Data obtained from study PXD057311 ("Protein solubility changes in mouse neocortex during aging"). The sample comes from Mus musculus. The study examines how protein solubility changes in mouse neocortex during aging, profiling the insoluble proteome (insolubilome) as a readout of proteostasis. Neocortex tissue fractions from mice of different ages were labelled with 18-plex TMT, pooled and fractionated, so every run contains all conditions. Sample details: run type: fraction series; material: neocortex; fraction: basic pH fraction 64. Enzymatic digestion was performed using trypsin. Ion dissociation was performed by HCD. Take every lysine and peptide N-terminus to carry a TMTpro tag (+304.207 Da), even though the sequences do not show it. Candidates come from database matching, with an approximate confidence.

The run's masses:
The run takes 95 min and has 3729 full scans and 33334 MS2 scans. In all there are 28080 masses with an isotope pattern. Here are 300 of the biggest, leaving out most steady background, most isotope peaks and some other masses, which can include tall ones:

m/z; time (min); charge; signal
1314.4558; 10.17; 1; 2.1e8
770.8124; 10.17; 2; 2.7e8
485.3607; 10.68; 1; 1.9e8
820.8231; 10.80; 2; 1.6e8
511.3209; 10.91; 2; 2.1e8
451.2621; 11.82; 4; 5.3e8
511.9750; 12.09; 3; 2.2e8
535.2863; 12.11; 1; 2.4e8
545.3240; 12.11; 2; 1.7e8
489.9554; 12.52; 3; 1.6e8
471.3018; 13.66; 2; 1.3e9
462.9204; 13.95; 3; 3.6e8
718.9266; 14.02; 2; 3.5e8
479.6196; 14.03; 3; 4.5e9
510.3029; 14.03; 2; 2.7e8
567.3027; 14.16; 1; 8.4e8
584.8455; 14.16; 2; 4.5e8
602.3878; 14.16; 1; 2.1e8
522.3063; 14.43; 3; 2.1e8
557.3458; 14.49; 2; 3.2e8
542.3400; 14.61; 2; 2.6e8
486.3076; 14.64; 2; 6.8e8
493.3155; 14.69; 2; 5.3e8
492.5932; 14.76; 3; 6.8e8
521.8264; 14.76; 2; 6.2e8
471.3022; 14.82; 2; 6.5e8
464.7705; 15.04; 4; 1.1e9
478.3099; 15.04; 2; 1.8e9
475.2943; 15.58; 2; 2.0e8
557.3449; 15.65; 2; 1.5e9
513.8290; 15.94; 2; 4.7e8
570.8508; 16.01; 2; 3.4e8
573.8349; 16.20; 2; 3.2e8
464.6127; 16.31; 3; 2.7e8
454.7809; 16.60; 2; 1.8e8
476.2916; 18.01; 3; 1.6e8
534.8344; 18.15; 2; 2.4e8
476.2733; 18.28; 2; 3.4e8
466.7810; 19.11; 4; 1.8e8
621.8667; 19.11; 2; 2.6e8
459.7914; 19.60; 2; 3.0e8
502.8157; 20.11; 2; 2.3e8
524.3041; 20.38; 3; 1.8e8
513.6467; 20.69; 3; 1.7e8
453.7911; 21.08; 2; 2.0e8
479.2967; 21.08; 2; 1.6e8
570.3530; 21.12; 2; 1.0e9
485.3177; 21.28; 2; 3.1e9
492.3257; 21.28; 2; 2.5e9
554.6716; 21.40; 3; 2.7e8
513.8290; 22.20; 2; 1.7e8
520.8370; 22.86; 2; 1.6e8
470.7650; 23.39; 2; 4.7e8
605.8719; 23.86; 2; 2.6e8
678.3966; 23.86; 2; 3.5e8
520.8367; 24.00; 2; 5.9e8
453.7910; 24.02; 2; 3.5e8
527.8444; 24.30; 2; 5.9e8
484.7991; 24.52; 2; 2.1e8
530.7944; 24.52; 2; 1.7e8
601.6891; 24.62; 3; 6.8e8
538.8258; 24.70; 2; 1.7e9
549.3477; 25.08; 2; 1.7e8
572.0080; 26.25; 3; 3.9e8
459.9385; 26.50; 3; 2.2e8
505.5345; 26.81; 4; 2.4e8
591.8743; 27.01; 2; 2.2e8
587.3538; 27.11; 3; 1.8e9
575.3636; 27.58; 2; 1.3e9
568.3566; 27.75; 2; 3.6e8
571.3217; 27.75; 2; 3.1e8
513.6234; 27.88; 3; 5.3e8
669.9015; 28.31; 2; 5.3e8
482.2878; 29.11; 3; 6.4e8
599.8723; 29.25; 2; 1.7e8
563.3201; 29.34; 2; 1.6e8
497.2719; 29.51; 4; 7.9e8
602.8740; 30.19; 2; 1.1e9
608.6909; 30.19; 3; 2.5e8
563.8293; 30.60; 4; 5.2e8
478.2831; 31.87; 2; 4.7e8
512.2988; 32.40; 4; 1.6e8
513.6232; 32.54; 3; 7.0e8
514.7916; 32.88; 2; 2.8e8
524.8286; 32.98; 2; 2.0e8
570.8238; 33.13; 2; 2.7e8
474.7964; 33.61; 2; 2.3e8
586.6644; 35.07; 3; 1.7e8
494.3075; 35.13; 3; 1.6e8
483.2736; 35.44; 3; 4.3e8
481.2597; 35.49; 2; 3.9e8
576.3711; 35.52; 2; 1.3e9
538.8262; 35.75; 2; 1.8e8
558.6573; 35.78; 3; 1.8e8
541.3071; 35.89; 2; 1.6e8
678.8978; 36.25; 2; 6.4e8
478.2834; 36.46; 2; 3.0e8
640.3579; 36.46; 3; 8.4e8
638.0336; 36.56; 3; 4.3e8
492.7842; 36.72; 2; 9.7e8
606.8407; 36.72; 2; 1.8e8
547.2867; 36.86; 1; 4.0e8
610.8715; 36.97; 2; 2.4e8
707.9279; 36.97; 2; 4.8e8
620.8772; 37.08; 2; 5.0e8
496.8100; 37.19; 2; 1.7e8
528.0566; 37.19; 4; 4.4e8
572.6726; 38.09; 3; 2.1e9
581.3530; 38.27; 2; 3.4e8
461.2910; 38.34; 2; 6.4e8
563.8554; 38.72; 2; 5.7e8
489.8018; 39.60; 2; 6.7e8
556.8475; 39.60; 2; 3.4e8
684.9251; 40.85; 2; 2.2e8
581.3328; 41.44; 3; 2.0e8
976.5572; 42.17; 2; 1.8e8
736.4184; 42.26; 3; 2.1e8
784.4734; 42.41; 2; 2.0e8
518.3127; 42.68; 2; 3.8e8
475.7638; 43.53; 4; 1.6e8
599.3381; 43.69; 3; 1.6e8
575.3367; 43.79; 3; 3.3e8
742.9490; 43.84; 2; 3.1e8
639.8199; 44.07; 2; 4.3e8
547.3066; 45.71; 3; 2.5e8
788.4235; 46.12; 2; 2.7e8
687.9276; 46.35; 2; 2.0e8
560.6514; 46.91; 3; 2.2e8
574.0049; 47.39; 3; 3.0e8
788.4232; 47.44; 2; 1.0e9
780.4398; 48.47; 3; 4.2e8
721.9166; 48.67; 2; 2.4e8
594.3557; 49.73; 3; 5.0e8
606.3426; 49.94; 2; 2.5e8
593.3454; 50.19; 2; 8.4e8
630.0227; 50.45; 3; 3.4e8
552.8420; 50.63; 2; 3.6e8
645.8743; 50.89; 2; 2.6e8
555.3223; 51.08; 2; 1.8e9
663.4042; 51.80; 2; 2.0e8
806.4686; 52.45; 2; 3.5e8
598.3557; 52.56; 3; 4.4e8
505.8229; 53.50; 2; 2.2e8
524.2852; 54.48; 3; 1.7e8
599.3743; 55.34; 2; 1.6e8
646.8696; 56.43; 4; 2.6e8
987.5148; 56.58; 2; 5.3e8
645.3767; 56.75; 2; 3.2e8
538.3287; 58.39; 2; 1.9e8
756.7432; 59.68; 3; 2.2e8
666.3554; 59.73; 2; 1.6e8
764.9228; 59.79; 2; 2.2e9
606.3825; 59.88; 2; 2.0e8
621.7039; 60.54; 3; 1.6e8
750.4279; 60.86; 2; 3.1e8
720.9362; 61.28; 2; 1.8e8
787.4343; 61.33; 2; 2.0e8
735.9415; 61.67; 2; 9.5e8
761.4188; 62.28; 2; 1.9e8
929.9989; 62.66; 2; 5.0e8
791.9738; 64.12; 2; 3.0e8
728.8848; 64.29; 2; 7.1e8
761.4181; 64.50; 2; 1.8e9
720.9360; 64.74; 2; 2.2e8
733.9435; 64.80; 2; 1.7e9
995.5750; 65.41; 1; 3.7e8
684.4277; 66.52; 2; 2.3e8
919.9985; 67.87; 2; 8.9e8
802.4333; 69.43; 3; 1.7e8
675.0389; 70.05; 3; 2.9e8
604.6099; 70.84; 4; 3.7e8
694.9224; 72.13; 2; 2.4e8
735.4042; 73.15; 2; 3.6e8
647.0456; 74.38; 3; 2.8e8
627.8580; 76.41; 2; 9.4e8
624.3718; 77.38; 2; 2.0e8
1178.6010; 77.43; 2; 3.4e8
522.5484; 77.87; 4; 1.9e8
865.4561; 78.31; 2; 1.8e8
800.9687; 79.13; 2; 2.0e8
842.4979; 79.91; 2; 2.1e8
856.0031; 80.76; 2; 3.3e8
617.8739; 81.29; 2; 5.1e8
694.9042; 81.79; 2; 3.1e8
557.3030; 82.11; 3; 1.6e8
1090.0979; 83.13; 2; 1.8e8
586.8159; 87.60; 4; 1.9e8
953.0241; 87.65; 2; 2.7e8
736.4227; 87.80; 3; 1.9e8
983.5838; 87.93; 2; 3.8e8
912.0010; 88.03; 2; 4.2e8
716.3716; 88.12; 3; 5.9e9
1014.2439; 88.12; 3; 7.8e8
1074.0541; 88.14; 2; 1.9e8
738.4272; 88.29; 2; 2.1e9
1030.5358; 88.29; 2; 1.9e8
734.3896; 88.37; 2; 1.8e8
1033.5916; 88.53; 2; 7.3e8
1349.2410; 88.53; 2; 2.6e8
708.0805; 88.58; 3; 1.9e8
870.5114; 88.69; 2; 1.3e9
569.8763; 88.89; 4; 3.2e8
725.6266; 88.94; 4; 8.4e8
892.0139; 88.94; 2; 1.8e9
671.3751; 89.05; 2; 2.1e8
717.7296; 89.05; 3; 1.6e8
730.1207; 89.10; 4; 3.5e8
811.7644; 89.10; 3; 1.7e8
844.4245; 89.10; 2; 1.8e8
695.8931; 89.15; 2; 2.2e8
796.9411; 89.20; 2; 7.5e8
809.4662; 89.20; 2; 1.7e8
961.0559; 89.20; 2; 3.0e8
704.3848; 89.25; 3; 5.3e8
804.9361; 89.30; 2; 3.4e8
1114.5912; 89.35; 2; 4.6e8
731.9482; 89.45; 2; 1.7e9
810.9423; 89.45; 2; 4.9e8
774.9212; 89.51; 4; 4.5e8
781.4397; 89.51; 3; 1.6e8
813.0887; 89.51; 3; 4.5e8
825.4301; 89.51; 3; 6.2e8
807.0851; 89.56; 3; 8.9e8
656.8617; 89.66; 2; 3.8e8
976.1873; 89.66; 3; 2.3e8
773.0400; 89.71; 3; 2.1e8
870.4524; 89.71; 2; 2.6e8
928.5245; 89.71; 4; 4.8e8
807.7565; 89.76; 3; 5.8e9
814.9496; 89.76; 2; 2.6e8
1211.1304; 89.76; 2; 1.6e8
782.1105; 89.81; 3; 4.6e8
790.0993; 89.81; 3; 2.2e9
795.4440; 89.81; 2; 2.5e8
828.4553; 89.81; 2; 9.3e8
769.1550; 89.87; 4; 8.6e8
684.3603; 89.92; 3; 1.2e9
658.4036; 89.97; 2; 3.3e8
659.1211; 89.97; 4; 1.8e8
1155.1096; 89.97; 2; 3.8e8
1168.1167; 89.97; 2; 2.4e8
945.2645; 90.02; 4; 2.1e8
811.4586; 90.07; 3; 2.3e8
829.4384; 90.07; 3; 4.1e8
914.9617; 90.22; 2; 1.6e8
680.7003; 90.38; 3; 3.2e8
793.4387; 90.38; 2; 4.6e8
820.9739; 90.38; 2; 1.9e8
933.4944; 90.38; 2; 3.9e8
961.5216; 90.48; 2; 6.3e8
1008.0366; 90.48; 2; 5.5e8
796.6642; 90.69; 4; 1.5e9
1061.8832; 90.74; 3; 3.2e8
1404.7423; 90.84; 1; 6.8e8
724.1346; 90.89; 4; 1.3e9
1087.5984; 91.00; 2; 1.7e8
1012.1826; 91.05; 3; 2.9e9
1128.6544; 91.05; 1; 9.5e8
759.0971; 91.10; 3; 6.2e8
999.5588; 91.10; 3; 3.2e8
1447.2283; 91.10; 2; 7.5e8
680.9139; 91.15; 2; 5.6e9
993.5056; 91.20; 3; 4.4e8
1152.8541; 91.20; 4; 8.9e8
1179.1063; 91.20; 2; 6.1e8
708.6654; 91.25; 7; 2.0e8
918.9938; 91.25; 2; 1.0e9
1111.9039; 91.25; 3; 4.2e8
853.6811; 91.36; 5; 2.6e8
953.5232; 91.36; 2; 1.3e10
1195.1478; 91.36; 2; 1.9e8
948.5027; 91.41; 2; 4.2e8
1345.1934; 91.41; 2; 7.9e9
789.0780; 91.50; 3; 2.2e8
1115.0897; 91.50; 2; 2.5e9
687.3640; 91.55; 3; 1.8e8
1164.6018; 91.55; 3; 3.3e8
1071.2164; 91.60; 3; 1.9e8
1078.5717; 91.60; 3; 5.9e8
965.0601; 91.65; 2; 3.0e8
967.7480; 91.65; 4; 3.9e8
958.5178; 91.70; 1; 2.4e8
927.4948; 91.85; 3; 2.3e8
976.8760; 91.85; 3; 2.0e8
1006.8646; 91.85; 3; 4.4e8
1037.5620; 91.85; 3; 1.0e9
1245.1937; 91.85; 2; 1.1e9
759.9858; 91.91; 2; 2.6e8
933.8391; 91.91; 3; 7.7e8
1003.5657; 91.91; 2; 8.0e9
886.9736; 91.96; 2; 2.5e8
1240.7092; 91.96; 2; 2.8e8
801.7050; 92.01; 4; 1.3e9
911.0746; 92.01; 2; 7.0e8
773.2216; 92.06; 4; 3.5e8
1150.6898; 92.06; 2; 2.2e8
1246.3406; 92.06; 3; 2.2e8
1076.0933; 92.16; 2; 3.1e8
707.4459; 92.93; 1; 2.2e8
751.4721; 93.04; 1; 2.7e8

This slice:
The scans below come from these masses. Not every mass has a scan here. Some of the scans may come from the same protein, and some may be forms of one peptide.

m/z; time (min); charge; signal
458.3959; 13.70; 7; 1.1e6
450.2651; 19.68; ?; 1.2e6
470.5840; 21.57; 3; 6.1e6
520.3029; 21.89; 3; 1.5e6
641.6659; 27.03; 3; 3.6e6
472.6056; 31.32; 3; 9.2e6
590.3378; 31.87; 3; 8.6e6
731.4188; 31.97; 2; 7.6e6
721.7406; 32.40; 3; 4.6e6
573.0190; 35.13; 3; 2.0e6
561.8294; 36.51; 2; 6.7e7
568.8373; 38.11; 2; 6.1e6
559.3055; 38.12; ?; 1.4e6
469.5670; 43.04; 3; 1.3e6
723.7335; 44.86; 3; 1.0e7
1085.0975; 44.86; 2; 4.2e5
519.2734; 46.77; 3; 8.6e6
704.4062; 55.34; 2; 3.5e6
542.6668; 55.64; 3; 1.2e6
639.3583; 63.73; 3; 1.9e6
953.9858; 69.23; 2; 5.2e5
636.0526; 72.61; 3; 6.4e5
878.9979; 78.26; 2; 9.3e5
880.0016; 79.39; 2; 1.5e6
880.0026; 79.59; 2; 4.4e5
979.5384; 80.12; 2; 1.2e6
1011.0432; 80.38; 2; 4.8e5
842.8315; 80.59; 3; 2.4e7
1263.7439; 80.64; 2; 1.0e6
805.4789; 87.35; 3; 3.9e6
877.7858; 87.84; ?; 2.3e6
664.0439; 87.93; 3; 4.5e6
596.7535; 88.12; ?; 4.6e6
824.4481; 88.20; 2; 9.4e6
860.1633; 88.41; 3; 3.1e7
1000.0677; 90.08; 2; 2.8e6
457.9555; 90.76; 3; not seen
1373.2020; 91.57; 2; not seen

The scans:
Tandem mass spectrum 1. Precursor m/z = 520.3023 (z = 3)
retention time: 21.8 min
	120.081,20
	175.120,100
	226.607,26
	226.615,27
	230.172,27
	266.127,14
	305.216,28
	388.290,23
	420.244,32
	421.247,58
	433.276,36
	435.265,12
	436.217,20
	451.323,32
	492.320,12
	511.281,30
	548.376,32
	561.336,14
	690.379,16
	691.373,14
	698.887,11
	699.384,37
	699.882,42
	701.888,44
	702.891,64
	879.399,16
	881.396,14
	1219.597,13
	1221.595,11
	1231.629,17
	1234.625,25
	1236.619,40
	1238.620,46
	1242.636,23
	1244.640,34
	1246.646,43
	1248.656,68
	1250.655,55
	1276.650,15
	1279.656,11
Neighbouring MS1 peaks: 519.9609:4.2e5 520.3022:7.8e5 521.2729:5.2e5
Fragment annotation: y1 175.120, y4++ 435.265, b1 433.276, b2 561.336, b3 690.379, immonium F 120.081, intact tag 305.216
Best match: QQEFKDR - 0.95
Protein: Tumor necrosis factor receptor superfamily member 19 (Tnfrsf19, Q9JLL3)

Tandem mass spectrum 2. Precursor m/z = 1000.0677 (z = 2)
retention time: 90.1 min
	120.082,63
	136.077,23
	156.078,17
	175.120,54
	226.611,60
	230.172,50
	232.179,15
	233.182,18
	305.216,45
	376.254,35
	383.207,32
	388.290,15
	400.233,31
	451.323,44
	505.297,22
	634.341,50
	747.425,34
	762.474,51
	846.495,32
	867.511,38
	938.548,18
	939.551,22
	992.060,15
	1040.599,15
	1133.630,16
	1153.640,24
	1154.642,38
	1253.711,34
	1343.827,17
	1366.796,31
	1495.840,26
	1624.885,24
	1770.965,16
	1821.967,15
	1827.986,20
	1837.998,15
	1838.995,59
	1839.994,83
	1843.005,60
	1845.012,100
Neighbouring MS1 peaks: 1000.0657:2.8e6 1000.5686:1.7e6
Fragment annotation: y1 175.120, y3 400.233, y8 867.511, y9 938.548, y11 1153.640, b1 376.254, b2 505.297, b3 634.341, b4 747.425, b5 846.495, y3-NH3 383.207, intact tag 305.216
Best match: AEELVNTAPLTGVPQR - 0.99
Protein: Transmembrane protein 132A (Tmem132a, Q922P8)

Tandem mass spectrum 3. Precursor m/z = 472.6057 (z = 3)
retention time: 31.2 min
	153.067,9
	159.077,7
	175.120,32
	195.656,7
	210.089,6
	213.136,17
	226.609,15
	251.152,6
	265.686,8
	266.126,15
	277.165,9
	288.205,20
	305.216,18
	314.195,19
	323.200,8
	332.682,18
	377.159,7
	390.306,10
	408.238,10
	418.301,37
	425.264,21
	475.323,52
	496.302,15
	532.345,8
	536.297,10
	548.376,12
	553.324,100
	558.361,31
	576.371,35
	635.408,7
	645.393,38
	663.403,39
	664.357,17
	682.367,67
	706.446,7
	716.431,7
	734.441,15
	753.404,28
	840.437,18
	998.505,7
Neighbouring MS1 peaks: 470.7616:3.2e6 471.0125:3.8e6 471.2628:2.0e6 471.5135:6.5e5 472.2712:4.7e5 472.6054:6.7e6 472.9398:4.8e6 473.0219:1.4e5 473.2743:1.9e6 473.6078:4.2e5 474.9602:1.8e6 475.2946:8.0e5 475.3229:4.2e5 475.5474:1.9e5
Fragment annotation: y1 175.120, y2 288.205, y3 425.264, y3++ 213.136, y4 496.302, y5 553.324, y5++ 277.165, y6 682.367, y7 753.404, y8 840.437, y10 998.505, b1 418.301, b2 475.323, b3 576.371, b4 663.403, b5 734.441, y3-NH3 408.238, y5-NH3 536.297, y6-H2O 664.357, y6-H2O++ 332.682, b3-H2O 558.361, b4-H2O 645.393, b5-H2O 716.431, a1 390.306, a3 548.376, a4 635.408, a5 706.446, int(GT) 159.077, int(HL) 251.152, int(GAH) 266.126, intact tag 305.216
Best match: LGTSAEGAHLR - 0.99
Protein: Rab3 GTPase-activating protein catalytic subunit (Rab3gap1, Q80UJ7)

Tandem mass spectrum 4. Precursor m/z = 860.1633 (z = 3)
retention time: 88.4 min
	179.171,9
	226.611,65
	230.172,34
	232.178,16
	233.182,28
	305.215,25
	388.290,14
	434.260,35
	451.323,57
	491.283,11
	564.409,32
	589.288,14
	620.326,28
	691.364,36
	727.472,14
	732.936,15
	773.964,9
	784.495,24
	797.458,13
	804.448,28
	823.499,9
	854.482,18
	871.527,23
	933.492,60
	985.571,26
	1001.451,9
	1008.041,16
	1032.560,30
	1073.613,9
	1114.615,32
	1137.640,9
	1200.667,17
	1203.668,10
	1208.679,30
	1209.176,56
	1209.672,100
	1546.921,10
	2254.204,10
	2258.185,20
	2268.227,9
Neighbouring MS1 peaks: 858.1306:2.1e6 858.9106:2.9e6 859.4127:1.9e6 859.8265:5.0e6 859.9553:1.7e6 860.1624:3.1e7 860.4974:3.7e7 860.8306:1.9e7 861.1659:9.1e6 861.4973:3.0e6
Fragment annotation: y1 451.323, y2 564.409, y3 727.472, y4 784.495, y5 871.527, y6 985.571, y7 1114.615, y8 1546.921, y8++ 773.964, y9++ 823.499, b1 434.260, b2 491.283, b3 620.326, b4 691.364, b5 804.448, b6 933.492, b7 1032.560, b8++ 732.936, b9++ 797.458, b10++ 854.482, b13++ 1008.041, intact tag 305.215
Best match: EGEALEVKENSGYLK - 0.99
Protein: Mitochondrial import receptor subunit TOM70 (Tomm70, Q9CZW5)

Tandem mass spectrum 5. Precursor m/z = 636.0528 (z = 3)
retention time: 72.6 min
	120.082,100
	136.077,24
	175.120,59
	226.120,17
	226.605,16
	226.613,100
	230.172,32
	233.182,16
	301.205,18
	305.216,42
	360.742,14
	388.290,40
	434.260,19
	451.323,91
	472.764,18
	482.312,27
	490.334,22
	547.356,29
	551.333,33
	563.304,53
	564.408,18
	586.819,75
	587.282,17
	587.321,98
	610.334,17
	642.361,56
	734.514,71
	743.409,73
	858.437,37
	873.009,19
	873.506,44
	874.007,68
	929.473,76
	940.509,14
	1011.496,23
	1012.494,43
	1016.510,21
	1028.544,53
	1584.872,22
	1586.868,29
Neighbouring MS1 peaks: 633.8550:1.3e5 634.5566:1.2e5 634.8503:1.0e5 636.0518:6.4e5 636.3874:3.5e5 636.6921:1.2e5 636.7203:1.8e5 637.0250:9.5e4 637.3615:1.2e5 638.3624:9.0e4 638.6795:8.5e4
Fragment annotation: y1 451.323, y2 564.408, y4 734.514, b1 434.260, b2 563.304, b5++ 472.764, b7++ 586.819, int(PQRLD) 610.334, intact tag 305.216, b7++ iso1 587.321
Best match: EEPQRLDGLLK - 0.99
Protein: SRC kinase signaling inhibitor 1 (Srcin1, Q9QWI6)

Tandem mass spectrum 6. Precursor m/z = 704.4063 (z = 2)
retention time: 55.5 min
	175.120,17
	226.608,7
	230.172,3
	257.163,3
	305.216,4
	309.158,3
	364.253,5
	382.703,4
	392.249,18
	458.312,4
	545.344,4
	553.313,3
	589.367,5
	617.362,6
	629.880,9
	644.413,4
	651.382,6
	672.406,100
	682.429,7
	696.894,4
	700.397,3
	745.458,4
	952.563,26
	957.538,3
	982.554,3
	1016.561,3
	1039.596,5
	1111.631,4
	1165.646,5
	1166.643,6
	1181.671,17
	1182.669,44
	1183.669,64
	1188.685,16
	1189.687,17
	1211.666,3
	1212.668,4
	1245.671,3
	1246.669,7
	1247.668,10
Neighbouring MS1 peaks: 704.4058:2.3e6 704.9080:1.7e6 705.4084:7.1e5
Fragment annotation: y1 175.120, y4 458.312, y5 545.344, y6 644.413, y9 1016.561, b1 392.249, b3 617.362, y2-NH3 257.163, y9-CH4SO 952.563, b4-CH4SO 700.397, b7-CH4SO 957.538, a1 364.253, a3 589.367, prec-CH4SO++ 672.406, intact tag 305.216
Best match: SPQM(+15.99)VSAIVR - 0.90
Protein: Catenin beta-1 (Ctnnb1, Q02248)

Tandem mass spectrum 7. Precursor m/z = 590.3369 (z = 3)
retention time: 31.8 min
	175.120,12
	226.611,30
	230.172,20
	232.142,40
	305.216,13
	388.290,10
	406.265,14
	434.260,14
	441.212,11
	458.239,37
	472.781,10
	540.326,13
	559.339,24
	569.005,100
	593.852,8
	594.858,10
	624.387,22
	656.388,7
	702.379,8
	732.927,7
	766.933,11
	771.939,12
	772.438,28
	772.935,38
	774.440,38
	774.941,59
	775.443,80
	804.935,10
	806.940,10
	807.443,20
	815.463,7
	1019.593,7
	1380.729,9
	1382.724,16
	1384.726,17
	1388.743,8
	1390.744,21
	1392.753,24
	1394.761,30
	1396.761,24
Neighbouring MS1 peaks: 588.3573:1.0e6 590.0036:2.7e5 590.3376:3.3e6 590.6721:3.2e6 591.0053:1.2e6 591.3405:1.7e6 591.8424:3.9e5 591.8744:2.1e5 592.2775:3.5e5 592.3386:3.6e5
Fragment annotation: y1 175.120, y2 232.142, y4 458.239, y7++ 559.339, y8++ 594.858, b1 434.260, b6++ 656.388, y4-NH3 441.212, b4-CH4SO 702.379, b5-CH4SO 815.463, a1 406.265, prec-CH4SO+++ 569.005, intact tag 305.216
Best match: EM(+15.99)ANLKPEGR - 0.99
Protein: Rab3 GTPase-activating protein catalytic subunit (Rab3gap1, Q80UJ7)

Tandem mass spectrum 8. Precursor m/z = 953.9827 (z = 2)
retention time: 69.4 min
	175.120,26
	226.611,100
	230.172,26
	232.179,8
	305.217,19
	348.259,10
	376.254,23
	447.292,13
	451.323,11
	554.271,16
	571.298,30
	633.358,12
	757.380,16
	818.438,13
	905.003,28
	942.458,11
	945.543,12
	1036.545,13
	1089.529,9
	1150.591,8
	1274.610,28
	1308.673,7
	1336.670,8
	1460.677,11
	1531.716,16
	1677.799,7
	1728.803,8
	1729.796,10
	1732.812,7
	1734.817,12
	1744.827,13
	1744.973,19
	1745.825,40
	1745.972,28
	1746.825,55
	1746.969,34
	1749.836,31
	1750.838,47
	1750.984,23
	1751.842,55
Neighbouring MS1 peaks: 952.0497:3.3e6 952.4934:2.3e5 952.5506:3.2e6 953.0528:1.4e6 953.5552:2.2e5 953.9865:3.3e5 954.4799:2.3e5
Fragment annotation: y1 175.120, y5 571.298, y6 757.380, y8 942.458, y9 1089.529, y11 1274.610, y13 1460.677, y14 1531.716, b1 376.254, b2 447.292, b4 633.358, b6 818.438, b8 1036.545, b9 1150.591, b10 1336.670, y5-NH3 554.271, a1 348.259, a10 1308.673, intact tag 305.217
Best match: AAGEGQFANWPQGNR - 0.99
Protein: Putative gag-pol protein (gag-pol, A0A346I7J8)

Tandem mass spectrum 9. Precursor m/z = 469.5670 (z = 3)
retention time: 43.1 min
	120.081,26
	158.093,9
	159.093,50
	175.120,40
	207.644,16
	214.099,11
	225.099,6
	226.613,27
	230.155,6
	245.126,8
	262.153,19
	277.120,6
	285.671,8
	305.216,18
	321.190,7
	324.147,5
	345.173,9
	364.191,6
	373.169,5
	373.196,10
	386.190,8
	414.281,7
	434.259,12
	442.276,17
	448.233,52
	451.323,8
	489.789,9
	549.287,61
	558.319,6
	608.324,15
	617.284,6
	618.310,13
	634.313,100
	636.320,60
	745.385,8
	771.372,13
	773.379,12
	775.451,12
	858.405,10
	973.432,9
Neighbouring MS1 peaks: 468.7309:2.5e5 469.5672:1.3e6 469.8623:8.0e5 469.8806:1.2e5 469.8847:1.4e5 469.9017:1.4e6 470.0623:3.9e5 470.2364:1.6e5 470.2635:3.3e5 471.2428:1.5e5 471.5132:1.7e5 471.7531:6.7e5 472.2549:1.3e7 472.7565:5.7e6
Fragment annotation: y1 175.120, y2 262.153, y3 448.233, y4 634.313, y5 771.372, y5++ 386.190, y6 858.405, y7 973.432, b1 434.259, b2 549.287, b3 636.320, b4 773.379, y1-NH3 158.093, y2-NH3 245.126, y4-NH3 617.284, b3-H2O 618.310, a3 608.324, a4 745.385, int(SH) 225.099, int(HW) 324.147, int(WW-CO) 345.173, int(WW) 373.169, immonium W 159.093, intact tag 305.216
Best match: EDSHWWSR - 0.99
Protein: Mitochondrial inner membrane m-AAA protease component AFG3L2 (Afg3l2, Q8JZQ2)

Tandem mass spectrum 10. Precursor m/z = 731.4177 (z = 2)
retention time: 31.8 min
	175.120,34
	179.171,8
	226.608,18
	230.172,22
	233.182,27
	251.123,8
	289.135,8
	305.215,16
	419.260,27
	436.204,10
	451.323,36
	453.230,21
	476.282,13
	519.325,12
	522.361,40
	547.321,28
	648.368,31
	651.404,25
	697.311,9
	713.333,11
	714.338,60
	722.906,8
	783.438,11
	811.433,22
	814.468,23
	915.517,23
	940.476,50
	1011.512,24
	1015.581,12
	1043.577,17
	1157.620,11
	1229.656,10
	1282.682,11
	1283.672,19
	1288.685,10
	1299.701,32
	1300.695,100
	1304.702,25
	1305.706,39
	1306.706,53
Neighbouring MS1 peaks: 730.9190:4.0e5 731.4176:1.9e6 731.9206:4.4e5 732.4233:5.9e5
Fragment annotation: y1 451.323, y2 522.361, y3 651.404, y4 814.468, y5 915.517, y7 1043.577, b1 419.260, b2 476.282, b3 547.321, b4 648.368, b5 811.433, b6 940.476, b7 1011.512, a3 519.325, a5 783.438, prec-NH3++ 722.906, intact tag 305.215
Best match: NGATYEAK - 0.99
Protein: Serine protease HTRA1 (Htra1, Q9R118)

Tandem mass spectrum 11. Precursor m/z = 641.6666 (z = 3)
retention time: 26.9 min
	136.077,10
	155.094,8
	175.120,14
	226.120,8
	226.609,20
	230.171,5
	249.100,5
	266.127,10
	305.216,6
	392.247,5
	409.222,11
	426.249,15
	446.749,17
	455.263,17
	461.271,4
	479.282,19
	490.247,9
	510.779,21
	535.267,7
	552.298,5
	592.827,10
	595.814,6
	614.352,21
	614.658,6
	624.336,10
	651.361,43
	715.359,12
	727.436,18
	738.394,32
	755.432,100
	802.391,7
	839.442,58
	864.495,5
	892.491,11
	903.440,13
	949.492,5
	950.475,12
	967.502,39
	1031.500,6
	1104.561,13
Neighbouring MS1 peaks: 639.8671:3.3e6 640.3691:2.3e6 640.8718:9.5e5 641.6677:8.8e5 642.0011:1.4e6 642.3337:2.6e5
Fragment annotation: y1 175.120, y4 490.247, y6 715.359, y7 802.391, y8 903.440, y9 1031.500, b1 392.247, b2 479.282, b4 755.432, b5 892.491, b5++ 446.749, b6++ 510.779, y4-CH4SO 426.249, y6-CH4SO 651.361, y7-CH4SO 738.394, y8-CH4SO 839.442, y9-CH4SO 967.502, b2-H2O 461.271, b3-H2O 624.336, b7-NH3 1104.561, b7-H2O++ 552.298, b8-H2O++ 595.814, a3 614.352, a4 727.436, a5 864.495, int(PQ) 226.120, int(HQ) 266.127, immonium Y 136.077, intact tag 305.216
Best match: SSYLHQTSPQPAM(+15.99)R - 0.99
Protein: Serine/threonine-protein kinase PAK 5 (Pak5, Q8C015)

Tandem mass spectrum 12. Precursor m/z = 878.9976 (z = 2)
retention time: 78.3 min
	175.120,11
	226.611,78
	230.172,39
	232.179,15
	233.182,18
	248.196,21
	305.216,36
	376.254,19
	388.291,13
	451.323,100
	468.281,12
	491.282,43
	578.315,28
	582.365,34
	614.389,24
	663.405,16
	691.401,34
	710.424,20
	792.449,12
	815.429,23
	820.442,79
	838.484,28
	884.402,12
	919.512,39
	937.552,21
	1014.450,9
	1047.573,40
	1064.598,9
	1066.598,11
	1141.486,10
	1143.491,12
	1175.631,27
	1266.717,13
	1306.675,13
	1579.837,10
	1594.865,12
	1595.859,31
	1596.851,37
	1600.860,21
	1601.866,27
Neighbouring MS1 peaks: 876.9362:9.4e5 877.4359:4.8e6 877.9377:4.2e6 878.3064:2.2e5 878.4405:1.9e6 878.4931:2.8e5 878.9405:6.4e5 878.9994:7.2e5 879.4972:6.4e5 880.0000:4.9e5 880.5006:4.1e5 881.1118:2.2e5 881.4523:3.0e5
Fragment annotation: y1 451.323, y2 582.365, y3 710.424, y4 838.484, y5 937.552, y6 1066.598, y8 1266.717, b1 376.254, b2 491.282, b3 578.315, b4 691.401, b5 820.442, b6 919.512, b7 1047.573, b8 1175.631, b9 1306.675, a4 663.405, a5 792.449, intact tag 305.216
Best match: ADSLEVQQMK - 0.99
Protein: Merlin (Nf2, P46662)

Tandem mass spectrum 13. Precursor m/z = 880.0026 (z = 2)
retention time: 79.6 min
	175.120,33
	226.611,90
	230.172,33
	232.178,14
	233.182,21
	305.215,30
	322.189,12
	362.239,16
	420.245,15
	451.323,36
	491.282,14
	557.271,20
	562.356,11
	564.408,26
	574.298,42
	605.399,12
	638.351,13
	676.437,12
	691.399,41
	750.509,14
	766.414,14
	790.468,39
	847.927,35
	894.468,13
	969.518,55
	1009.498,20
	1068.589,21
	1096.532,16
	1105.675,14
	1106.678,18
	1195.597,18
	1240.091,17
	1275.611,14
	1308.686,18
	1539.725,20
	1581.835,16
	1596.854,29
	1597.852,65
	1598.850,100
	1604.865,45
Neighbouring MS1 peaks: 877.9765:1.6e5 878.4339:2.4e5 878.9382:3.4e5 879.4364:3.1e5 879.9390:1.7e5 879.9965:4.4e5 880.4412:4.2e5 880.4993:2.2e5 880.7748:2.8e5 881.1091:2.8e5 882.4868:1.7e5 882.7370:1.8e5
Fragment annotation: y1 451.323, y2 564.408, y4 750.509, b1 362.239, b2 491.282, b3 638.351, b4 766.414, b5 894.468, b6 1009.498, b7 1096.532, b8 1195.597, b9 1308.686, intact tag 305.215
Best match: GEFQQDSVLK - 0.99
Protein: Kin of IRRE-like protein 3 (Kirrel3, Q8BR86)

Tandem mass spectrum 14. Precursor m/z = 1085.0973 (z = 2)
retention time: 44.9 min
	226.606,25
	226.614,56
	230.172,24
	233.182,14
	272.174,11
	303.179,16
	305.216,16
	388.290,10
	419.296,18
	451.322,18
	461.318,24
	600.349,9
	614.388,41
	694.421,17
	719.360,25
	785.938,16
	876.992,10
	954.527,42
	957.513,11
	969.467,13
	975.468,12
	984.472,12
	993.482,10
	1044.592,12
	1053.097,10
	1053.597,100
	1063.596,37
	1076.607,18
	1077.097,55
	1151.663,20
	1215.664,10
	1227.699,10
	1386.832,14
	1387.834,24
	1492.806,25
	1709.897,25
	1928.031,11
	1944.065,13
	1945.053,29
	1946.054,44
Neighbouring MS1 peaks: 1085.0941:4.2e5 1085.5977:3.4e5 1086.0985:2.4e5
Fragment annotation: y1 451.322, y2 614.388, y5 954.527, y6 1386.832, b5 1215.664, b4-CH4SO 719.360, b5-CH4SO 1151.663, prec-CH4SO++ 1053.097, intact tag 305.216, y6 iso1 1387.834
Best match: M(+15.99)SEDKPQDYK - 0.90
Protein: Catenin beta-1 (Ctnnb1, Q02248)

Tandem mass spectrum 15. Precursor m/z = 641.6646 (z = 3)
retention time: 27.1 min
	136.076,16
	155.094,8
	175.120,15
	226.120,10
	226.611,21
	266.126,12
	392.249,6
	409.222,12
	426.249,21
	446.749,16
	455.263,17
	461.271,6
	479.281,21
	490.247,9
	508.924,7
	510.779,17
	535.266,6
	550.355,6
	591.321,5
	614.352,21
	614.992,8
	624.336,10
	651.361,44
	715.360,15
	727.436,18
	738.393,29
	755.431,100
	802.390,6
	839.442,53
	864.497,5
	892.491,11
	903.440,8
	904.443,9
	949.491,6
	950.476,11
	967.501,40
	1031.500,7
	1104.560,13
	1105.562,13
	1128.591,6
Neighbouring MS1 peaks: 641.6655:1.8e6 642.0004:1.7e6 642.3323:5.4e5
The same precursor as scan 11 and at about the same time. Recurring here: scan 11's b5++, b6++, y1, y4, y6, y7, y8 and y9.
Fragment annotation: y1 175.120, y4 490.247, y6 715.360, y7 802.390, y8 903.440, y9 1031.500, b1 392.249, b2 479.281, b4 755.431, b5 892.491, b5++ 446.749, b6++ 510.779, y4-CH4SO 426.249, y6-CH4SO 651.361, y7-CH4SO 738.393, y8-CH4SO 839.442, y9-CH4SO 967.501, y10-CH4SO 1104.560, b2-H2O 461.271, b3-H2O 624.336, a3 614.352, a4 727.436, a5 864.497, int(PQ) 226.120, int(HQ) 266.126, immonium Y 136.076, y8 iso1 904.443, y10-CH4SO iso1 1105.562
Best match: SSYLHQTSPQPAM(+15.99)R - 0.99
Protein: Serine/threonine-protein kinase PAK 5 (Pak5, Q8C015)

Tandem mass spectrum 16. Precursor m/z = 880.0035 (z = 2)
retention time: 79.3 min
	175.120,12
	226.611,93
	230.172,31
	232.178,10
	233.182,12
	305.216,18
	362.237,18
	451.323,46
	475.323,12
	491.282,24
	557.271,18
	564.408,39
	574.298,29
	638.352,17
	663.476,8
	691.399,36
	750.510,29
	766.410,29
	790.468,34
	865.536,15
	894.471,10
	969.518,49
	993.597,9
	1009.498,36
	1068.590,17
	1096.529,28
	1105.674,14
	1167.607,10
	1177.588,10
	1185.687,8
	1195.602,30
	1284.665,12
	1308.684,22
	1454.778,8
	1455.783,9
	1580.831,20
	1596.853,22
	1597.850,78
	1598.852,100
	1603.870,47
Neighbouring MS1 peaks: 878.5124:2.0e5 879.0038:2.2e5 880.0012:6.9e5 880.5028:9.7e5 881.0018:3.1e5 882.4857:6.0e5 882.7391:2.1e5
The same precursor as scan 13 and at about the same time. Recurring here: that scan's b5, b6, b7, b8, b9, y1, y2 and y4.
Fragment annotation: y1 451.323, y2 564.408, y3 663.476, y4 750.510, y5 865.536, y6 993.597, b1 362.237, b2 491.282, b3 638.352, b4 766.410, b5 894.471, b6 1009.498, b7 1096.529, b8 1195.602, b9 1308.684, b8-H2O 1177.588, a8 1167.607, intact tag 305.216
Best match: GEFQQDSVLK - 0.99
Protein: Kin of IRRE-like protein 3 (Kirrel3, Q8BR86)

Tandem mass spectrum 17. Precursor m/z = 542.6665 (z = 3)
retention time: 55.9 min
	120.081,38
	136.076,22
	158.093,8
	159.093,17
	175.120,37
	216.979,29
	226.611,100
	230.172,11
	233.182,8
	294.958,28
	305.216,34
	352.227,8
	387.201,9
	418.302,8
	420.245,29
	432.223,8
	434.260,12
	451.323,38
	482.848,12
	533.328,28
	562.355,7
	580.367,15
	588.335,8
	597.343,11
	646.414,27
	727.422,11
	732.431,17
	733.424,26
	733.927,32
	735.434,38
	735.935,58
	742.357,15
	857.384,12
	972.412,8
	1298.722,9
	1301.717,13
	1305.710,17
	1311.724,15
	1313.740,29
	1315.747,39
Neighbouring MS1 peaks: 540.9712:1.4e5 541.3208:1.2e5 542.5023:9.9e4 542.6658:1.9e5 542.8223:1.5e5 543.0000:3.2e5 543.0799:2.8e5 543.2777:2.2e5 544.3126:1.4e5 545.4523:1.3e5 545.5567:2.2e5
Fragment annotation: y1 451.323, y2 580.367, b1 434.260, b3++ 352.227, b7++ 588.335, y2-H2O 562.355, intact tag 305.216
Best match: ELRETLEK - 0.90
Protein: Dachshund homolog 1 (Dach1, Q9QYB2)

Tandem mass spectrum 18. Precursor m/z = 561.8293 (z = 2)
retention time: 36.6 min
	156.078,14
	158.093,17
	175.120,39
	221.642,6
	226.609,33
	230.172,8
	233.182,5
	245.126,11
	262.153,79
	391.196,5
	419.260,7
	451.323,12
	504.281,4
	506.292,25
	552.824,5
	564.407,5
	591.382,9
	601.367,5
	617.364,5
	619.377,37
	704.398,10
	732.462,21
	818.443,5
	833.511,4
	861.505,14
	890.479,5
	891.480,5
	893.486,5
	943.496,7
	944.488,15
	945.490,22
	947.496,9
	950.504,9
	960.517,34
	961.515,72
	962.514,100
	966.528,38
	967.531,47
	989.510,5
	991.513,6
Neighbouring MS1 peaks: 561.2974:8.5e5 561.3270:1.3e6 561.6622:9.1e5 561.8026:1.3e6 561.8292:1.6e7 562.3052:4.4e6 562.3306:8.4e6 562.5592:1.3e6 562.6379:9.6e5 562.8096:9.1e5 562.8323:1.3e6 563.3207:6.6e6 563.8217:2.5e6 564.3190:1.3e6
Fragment annotation: y1 175.120, y2 262.153, y3 391.196, y4 504.281, y5 617.364, y6 704.398, b1 419.260, b2 506.292, b3 619.377, b4 732.462, b5 861.505, y1-NH3 158.093, y2-NH3 245.126, b3-H2O 601.367, a3 591.382, a5 833.511, prec-H2O++ 552.824
Best match: NSLLESR - 0.99
Protein: IQ motif and SEC7 domain-containing protein 3 (Iqsec3, Q3TES0)

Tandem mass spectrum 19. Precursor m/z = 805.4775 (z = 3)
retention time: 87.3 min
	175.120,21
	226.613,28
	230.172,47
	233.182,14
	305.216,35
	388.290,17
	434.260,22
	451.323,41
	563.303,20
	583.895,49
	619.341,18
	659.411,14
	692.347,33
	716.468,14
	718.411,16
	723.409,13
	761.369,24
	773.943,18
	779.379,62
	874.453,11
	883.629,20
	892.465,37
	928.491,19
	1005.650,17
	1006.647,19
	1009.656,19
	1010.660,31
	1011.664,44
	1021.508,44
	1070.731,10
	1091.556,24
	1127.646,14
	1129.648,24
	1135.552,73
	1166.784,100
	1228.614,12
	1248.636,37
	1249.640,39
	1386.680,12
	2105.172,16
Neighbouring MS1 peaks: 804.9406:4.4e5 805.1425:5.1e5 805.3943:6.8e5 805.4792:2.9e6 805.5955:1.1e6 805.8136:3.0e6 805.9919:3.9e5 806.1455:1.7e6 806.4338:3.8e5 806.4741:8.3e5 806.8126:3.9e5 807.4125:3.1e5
Fragment annotation: y1 451.323, y2 883.629, y5 1166.784, y5++ 583.895, b1 434.260, b2 563.303, b3 692.347, b4 779.379, b5 892.465, b6 1021.508, b7 1135.552, b8 1248.636, b4-H2O 761.369, b5-H2O 874.453, int(PSVK) 716.468, intact tag 305.216, b8 iso1 1249.640
Best match: EEESLENIPSVKK - 0.99
Protein: Rab3 GTPase-activating protein catalytic subunit (Rab3gap1, Q80UJ7)

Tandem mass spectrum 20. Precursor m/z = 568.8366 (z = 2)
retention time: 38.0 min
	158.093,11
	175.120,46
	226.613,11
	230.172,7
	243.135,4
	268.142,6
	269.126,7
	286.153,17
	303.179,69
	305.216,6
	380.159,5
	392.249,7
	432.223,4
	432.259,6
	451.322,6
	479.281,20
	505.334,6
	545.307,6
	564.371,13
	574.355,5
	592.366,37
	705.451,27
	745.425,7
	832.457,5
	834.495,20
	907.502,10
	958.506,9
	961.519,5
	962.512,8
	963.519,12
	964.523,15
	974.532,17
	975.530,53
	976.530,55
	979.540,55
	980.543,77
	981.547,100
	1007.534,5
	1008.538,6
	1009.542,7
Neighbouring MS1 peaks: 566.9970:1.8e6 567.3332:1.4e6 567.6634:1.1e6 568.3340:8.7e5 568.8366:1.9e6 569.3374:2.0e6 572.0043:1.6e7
Fragment annotation: y1 175.120, y2 303.179, y3 432.223, y4 545.307, y6 745.425, b1 392.249, b2 479.281, b3 592.366, b4 705.451, b5 834.495, y1-NH3 158.093, y2-NH3 286.153, b3-H2O 574.355, a3 564.371, intact tag 305.216
Best match: SSILEQR - 0.50; or SSLLEQR - 0.50
The I/L forms fit the peaks equally well.
Protein: Queuine tRNA-ribosyltransferase catalytic subunit 1 (Qtrt1, Q9JMA2) (or a close relative)

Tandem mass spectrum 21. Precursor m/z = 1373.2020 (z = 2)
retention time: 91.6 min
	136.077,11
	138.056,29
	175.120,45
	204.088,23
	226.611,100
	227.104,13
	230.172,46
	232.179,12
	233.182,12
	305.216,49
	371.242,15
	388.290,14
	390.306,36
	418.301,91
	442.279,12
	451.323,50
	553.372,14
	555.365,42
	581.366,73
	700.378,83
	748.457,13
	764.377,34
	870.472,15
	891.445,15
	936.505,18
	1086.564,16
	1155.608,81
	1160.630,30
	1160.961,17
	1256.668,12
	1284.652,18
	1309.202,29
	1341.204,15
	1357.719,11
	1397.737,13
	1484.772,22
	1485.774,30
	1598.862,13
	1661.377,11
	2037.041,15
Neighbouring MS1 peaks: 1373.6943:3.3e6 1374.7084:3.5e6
Fragment annotation: y1 175.120, y7 764.377, b1 418.301, b2 581.366, b5 936.505, y7-CH4SO 700.378, y11-CH4SO 1086.564, y13-CH4SO 1256.668, y14-CH4SO 1357.719, y15-CH4SO 1485.774, y16-CH4SO 1598.862, a1 390.306, a2 553.372, prec-CH4SO++ 1341.204, immonium Y 136.077, intact tag 305.216
Best match: IYPEEM(+15.99)IQTGISAIDGM(+15.99)NSIAR - 0.60
Protein: V-type proton ATPase subunit B, brain isoform (Atp6v1b2, P62814), if the peptide is right

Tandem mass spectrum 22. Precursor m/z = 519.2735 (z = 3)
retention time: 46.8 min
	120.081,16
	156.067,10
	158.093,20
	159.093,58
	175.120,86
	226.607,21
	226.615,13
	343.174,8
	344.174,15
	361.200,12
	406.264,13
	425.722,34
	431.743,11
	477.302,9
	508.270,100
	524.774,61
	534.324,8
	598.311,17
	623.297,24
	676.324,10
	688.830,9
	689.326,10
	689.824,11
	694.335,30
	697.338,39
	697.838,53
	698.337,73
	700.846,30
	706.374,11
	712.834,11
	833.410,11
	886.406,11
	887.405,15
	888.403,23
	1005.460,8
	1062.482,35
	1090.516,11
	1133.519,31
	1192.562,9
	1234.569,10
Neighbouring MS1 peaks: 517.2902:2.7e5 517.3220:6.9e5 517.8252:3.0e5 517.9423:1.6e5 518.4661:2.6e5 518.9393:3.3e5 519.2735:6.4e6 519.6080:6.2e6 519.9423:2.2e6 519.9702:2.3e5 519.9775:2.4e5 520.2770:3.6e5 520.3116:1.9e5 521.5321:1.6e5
Fragment annotation: y1 175.120, y2 361.200, y3 508.270, y4 623.297, y5 694.335, y6++ 425.722, b1 406.264, b2 477.302, b3 534.324, b5 706.374, b6++ 431.743, b8++ 524.774, b9++ 598.311, y1-NH3 158.093, y2-NH3 344.174, y5-H2O 676.324, y6-NH3 833.410, y8-NH3 1005.460, y9-NH3 1062.482, y10-NH3 1133.519, int(DRA) 343.174, immonium F 120.081, immonium W 159.093
Best match: TAGGDRADFWR - 0.99
Protein: Tight junction protein 1 (Tjp1, P39447)

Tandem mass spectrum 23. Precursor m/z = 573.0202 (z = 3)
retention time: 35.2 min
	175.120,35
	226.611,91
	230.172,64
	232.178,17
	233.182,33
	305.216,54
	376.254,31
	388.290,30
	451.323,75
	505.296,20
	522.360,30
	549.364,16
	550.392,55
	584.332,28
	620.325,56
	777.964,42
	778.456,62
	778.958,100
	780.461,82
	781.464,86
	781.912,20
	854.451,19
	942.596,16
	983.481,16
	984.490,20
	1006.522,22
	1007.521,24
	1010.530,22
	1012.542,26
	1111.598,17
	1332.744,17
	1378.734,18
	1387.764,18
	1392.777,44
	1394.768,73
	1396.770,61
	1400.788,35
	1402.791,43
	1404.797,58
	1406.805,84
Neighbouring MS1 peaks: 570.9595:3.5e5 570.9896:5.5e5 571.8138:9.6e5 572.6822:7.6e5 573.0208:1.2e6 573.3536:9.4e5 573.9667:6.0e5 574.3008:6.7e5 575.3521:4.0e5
Fragment annotation: y1 451.323, y2 550.392, y4++ 549.364, b1 376.254, b2 505.296, b3 620.325, b5++ 584.332, intact tag 305.216
Best match: AEDKDVK - 0.98
Protein: Outer kinetochore KNL1 complex subunit ZWINT (Zwint, Q9CQU5)

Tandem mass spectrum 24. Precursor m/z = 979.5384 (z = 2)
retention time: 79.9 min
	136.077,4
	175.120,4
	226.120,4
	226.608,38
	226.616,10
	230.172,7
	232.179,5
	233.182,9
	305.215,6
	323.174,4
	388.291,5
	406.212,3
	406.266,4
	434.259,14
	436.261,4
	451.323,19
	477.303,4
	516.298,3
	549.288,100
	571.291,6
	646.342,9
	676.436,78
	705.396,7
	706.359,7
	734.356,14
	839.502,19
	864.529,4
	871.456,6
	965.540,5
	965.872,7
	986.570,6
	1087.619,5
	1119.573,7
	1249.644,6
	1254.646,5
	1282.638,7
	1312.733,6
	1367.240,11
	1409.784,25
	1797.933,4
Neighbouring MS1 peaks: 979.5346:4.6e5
Fragment annotation: y1 451.323, y3 676.436, y4 839.502, y5 986.570, y6 1087.619, y8 1312.733, y9 1409.784, y9++ 705.396, b1 434.259, b2 549.288, b3 646.342, b5 871.456, b7 1119.573, b8 1282.638, a1 406.266, a8 1254.646, int(PQ) 226.120, int(PPQ) 323.174, int(PPQTF) 571.291, int(PPQTFY) 734.356, immonium Y 136.077, intact tag 305.215
Best match: EDPPQTFYPQK - 0.99
Protein: Tight junction protein 1 (Tjp1, P39447)

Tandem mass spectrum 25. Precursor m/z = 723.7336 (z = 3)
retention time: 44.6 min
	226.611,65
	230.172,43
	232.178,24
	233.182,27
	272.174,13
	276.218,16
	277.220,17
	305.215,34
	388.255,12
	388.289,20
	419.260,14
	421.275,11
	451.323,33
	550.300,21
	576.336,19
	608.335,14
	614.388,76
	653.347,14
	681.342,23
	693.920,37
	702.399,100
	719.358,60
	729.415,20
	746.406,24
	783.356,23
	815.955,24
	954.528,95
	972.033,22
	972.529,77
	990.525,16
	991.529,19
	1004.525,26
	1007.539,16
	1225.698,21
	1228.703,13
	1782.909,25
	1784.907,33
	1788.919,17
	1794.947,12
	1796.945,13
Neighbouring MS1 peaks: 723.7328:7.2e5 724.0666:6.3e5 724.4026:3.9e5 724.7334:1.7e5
Same neutral mass as scan 14, at another charge and at about the same time. Shared peaks include that scan's y1, y2 and y5.
Fragment annotation: y1 451.323, y2 614.388, y3 729.415, y5 954.528, y6++ 693.920, y8++ 815.955, b4 783.356, b5++ 608.335, b4-CH4SO 719.358, prec-CH4SO+++ 702.399, intact tag 305.215
Best match: M(+15.99)SEDKPQDYK - 0.99
Protein: Catenin beta-1 (Ctnnb1, Q02248)

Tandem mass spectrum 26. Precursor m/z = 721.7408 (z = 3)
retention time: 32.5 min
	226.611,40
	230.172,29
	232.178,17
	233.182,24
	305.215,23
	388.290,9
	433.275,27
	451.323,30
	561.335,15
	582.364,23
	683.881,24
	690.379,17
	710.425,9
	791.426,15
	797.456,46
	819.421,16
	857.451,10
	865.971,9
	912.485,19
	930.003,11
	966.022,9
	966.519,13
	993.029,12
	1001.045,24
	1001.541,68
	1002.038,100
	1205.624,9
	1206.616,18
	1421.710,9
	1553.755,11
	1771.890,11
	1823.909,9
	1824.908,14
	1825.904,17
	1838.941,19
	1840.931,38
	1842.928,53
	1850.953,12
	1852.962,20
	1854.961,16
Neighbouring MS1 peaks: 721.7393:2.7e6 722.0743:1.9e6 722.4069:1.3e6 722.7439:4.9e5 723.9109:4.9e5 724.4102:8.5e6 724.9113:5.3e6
Fragment annotation: y1 451.323, y2 582.364, y3 710.425, y4 797.456, y5 912.485, y9++ 865.971, b1 433.275, b2 561.335, b3 690.379, b4 819.421, b6++ 683.881, b8++ 791.426, y9-NH3++ 857.451, intact tag 305.215
Best match: QQEEKDSQMK - 0.99
Protein: RAS protein activator like 2 (Rasal2, E9PW37)

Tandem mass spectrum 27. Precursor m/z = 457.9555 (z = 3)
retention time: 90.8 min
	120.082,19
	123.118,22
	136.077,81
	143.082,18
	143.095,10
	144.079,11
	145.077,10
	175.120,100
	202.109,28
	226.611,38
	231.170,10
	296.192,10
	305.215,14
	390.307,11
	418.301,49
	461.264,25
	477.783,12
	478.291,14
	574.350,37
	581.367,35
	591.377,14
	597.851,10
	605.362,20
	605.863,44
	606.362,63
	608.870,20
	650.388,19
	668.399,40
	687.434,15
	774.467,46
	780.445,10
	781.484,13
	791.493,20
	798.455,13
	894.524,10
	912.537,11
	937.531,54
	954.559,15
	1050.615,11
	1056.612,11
Fragment annotation: y1 175.120, y3 478.291, y4 591.377, y4++ 296.192, y6 791.493, y7 954.559, y7++ 477.783, b1 418.301, b2 581.367, b3 668.399, b4 781.484, y3-NH3 461.264, y4-NH3 574.350, y5-NH3 687.434, y6-NH3 774.467, y7-NH3 937.531, b3-H2O 650.388, a1 390.307, immonium F 120.082, immonium Y 136.077, intact tag 305.215
Best match: LYSLLFRR - 0.99
Protein: Cytochrome b-c1 complex subunit 9 (Uqcr10, Q8R1I1)

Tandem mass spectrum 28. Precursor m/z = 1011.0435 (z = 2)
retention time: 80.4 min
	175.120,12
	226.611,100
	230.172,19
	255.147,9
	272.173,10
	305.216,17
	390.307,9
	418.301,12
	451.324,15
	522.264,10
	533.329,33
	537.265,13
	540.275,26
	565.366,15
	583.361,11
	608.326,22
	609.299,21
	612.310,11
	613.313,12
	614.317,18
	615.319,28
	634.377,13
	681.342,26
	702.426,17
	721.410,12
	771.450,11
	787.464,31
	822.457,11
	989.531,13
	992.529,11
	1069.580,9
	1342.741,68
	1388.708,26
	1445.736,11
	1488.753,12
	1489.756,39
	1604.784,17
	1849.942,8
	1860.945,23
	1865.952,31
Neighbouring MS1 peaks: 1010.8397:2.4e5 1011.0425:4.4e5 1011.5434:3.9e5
Fragment annotation: y1 175.120, y2 272.173, y5 583.361, y14 1488.753, b1 418.301, b2 533.329, b3 634.377, y2-NH3 255.147, a1 390.307, intact tag 305.216
Best match: LDTPNSYGQGTPITPR - 0.90
Protein: Histone-lysine N-methyltransferase SETD1B (Setd1b, Q8CFT2)

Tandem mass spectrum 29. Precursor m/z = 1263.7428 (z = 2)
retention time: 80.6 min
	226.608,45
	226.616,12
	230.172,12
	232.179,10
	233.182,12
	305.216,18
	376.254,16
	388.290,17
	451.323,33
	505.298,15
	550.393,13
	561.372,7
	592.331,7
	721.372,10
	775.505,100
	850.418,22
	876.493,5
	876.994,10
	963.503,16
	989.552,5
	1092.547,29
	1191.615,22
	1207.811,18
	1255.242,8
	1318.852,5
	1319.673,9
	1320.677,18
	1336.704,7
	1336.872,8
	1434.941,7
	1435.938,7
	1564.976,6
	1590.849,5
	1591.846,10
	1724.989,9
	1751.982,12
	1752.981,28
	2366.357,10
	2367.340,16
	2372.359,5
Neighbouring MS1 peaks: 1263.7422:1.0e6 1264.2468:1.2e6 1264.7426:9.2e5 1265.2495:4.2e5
Fragment annotation: y1 451.323, y2 550.393, y4 775.505, y5 1207.811, y7 1434.941, b1 376.254, b2 505.298, b3 592.331, b4 721.372, b5 850.418, b6 963.503, b7 1092.547, b8 1191.615, b9 1319.673, b10 1751.982, b10++ 876.493, y6-NH3 1318.852, int(QK) 561.372, intact tag 305.216, b10++ iso1 876.994, y7 iso1 1435.938
Best match: AESEELEVQKPQVK - 0.99
Protein: SRC kinase signaling inhibitor 1 (Srcin1, Q9QWI6)

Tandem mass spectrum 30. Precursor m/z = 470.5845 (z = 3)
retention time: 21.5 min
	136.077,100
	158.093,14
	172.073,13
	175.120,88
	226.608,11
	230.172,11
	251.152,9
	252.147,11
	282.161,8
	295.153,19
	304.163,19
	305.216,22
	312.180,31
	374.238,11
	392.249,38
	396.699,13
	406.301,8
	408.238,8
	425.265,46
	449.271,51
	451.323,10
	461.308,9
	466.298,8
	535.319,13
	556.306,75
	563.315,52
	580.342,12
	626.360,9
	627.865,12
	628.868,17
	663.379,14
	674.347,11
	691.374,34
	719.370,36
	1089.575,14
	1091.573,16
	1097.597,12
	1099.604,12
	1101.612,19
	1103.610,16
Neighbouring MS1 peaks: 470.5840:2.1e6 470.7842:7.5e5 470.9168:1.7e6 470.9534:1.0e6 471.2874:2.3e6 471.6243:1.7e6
Fragment annotation: y1 175.120, y2 312.180, y3 425.265, y4 556.306, y5 719.370, b1 392.249, b2 449.271, b3 563.315, b4 691.374, y1-NH3 158.093, y2-NH3 295.153, y3-NH3 408.238, b4-NH3 674.347, a3 535.319, a4 663.379, int(GN) 172.073, int(LH) 251.152, immonium Y 136.077, intact tag 305.216
Best match: SGNQYMLHR - 0.99
Protein: Kininogen-1 (Kng1, O08677)

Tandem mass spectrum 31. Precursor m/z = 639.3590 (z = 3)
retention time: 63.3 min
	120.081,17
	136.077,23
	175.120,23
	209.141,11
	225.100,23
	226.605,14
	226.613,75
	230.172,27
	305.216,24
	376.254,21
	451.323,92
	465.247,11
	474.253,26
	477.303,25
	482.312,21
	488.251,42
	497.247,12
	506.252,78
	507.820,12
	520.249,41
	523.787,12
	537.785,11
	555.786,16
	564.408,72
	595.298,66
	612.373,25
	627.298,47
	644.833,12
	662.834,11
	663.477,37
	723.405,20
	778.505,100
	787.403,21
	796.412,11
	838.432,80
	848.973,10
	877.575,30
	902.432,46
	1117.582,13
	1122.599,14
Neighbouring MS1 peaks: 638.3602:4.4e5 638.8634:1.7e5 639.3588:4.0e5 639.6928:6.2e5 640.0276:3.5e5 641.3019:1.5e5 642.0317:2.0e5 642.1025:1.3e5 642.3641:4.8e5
Fragment annotation: y1 451.323, y2 564.408, y3 663.477, y4 778.505, y5 877.575, y6++ 507.820, b1 376.254, b2 477.303, b4 787.403, b5 902.432, b6++ 520.249, b8++ 627.298, b4-CH4SO 723.405, b5-CH4SO 838.432, a3 612.373, immonium Y 136.077, intact tag 305.216
Best match: ATYM(+15.99)DHVDVIK - 0.99
Protein: Outer kinetochore KNL1 complex subunit ZWINT (Zwint, Q9CQU5)

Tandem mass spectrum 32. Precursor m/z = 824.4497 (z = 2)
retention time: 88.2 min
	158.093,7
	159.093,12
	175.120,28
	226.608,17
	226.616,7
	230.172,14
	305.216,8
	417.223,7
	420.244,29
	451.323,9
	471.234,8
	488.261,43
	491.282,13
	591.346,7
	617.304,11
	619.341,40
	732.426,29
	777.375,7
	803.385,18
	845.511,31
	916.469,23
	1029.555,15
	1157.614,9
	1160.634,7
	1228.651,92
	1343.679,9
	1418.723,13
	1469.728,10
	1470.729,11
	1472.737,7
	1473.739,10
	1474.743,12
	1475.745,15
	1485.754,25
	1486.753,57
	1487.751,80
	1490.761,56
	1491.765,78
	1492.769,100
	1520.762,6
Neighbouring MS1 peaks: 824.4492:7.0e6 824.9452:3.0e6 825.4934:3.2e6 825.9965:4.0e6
Fragment annotation: y1 175.120, y4 417.223, y5 488.261, y6 617.304, y7 803.385, y8 916.469, y9 1029.555, y10 1157.614, y11 1228.651, b1 420.244, b2 491.282, b3 619.341, b4 732.426, b5 845.511, b7 1160.634, y1-NH3 158.093, y5-NH3 471.234, a3 591.346, immonium W 159.093, intact tag 305.216
Best match: DAQILWEAGGQR - 0.99
Protein: Transmembrane protein 229A (Tmem229a, B9EJI9)

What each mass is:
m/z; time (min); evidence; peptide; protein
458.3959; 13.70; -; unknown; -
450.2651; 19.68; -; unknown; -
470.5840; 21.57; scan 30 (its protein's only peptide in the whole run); SGNQYMLHR; Kng1 (rests on one peptide)
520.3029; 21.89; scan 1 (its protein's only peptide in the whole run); QQEFKDR; Tnfrsf19 (rests on one peptide)
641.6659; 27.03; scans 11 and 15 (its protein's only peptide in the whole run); SSYLHQTSPQPAM(+15.99)R; Pak5 (rests on one peptide)
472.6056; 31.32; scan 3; LGTSAEGAHLR; Rab3gap1
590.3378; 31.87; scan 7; EM(+15.99)ANLKPEGR; Rab3gap1
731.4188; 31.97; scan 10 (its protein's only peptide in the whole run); NGATYEAK; Htra1 (rests on one peptide)
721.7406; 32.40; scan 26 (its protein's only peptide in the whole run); QQEEKDSQMK; Rasal2 (rests on one peptide)
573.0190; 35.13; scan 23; AEDKDVK; Zwint
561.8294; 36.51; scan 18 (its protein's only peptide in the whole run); NSLLESR; Iqsec3 (rests on one peptide)
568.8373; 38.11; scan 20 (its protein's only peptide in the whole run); SSILEQR (I or L uncertain); Qtrt1 (or a close relative) (rests on one peptide)
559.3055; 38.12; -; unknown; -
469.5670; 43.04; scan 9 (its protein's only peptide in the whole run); EDSHWWSR; Afg3l2 (rests on one peptide)
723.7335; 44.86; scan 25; M(+15.99)SEDKPQDYK; Ctnnb1
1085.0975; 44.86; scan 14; M(+15.99)SEDKPQDYK; Ctnnb1
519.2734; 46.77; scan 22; TAGGDRADFWR; Tjp1
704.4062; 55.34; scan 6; SPQM(+15.99)VSAIVR; Ctnnb1
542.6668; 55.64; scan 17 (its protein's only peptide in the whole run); ELRETLEK; Dach1 (rests on one peptide)
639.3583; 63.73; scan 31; ATYM(+15.99)DHVDVIK; Zwint
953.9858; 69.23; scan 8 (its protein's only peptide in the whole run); AAGEGQFANWPQGNR; gag-pol (rests on one peptide)
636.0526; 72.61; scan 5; EEPQRLDGLLK; Srcin1
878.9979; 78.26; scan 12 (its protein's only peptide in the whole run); ADSLEVQQMK; Nf2 (rests on one peptide)
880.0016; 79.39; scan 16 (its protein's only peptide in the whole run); GEFQQDSVLK; Kirrel3 (rests on one peptide)
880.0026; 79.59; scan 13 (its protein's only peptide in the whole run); GEFQQDSVLK; Kirrel3 (rests on one peptide)
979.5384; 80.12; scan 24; EDPPQTFYPQK; Tjp1
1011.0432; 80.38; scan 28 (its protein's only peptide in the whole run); LDTPNSYGQGTPITPR; Setd1b (rests on one peptide)
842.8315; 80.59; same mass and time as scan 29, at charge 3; AESEELEVQKPQVK; Srcin1
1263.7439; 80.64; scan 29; AESEELEVQKPQVK; Srcin1
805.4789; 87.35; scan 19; EEESLENIPSVKK; Rab3gap1
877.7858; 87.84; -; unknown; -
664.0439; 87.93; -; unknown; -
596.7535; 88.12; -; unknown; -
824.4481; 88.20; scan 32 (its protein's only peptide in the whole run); DAQILWEAGGQR; Tmem229a (rests on one peptide)
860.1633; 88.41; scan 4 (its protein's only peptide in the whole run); EGEALEVKENSGYLK; Tomm70 (rests on one peptide)
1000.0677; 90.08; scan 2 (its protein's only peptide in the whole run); AEELVNTAPLTGVPQR; Tmem132a (rests on one peptide)
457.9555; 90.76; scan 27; LYSLLFRR; Uqcr10
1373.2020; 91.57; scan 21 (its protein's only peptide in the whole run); IYPEEM(+15.99)IQTGISAIDGM(+15.99)NSIAR (uncertain); Atp6v1b2, if the peptide is right (rests on one peptide)

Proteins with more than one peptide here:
- Scans 3, 7 and 19: 3 peptides of Rab3 GTPase-activating protein catalytic subunit (Rab3gap1, Q80UJ7). These scans cover residues 610-619, 661-671 and 794-806 of its 981 residues.
- Scans 5 and 29: 2 peptides of SRC kinase signaling inhibitor 1 (Srcin1, Q9QWI6). These scans cover residues 870-880 and 1108-1121 of its 1250 residues.
- Scans 6, 14 and 25: 2 peptides of Catenin beta-1 (Ctnnb1, Q02248). These scans cover residues 191-200 and 662-671 of its 781 residues.
- Scans 22 and 24: 2 peptides of Tight junction protein 1 (Tjp1, P39447). These scans cover residues 593-603 and 1489-1499 of its 1745 residues.
- Scans 23 and 31: 2 peptides of Outer kinetochore KNL1 complex subunit ZWINT (Zwint, Q9CQU5). These scans cover residues 107-117 and 235-241 of its 252 residues.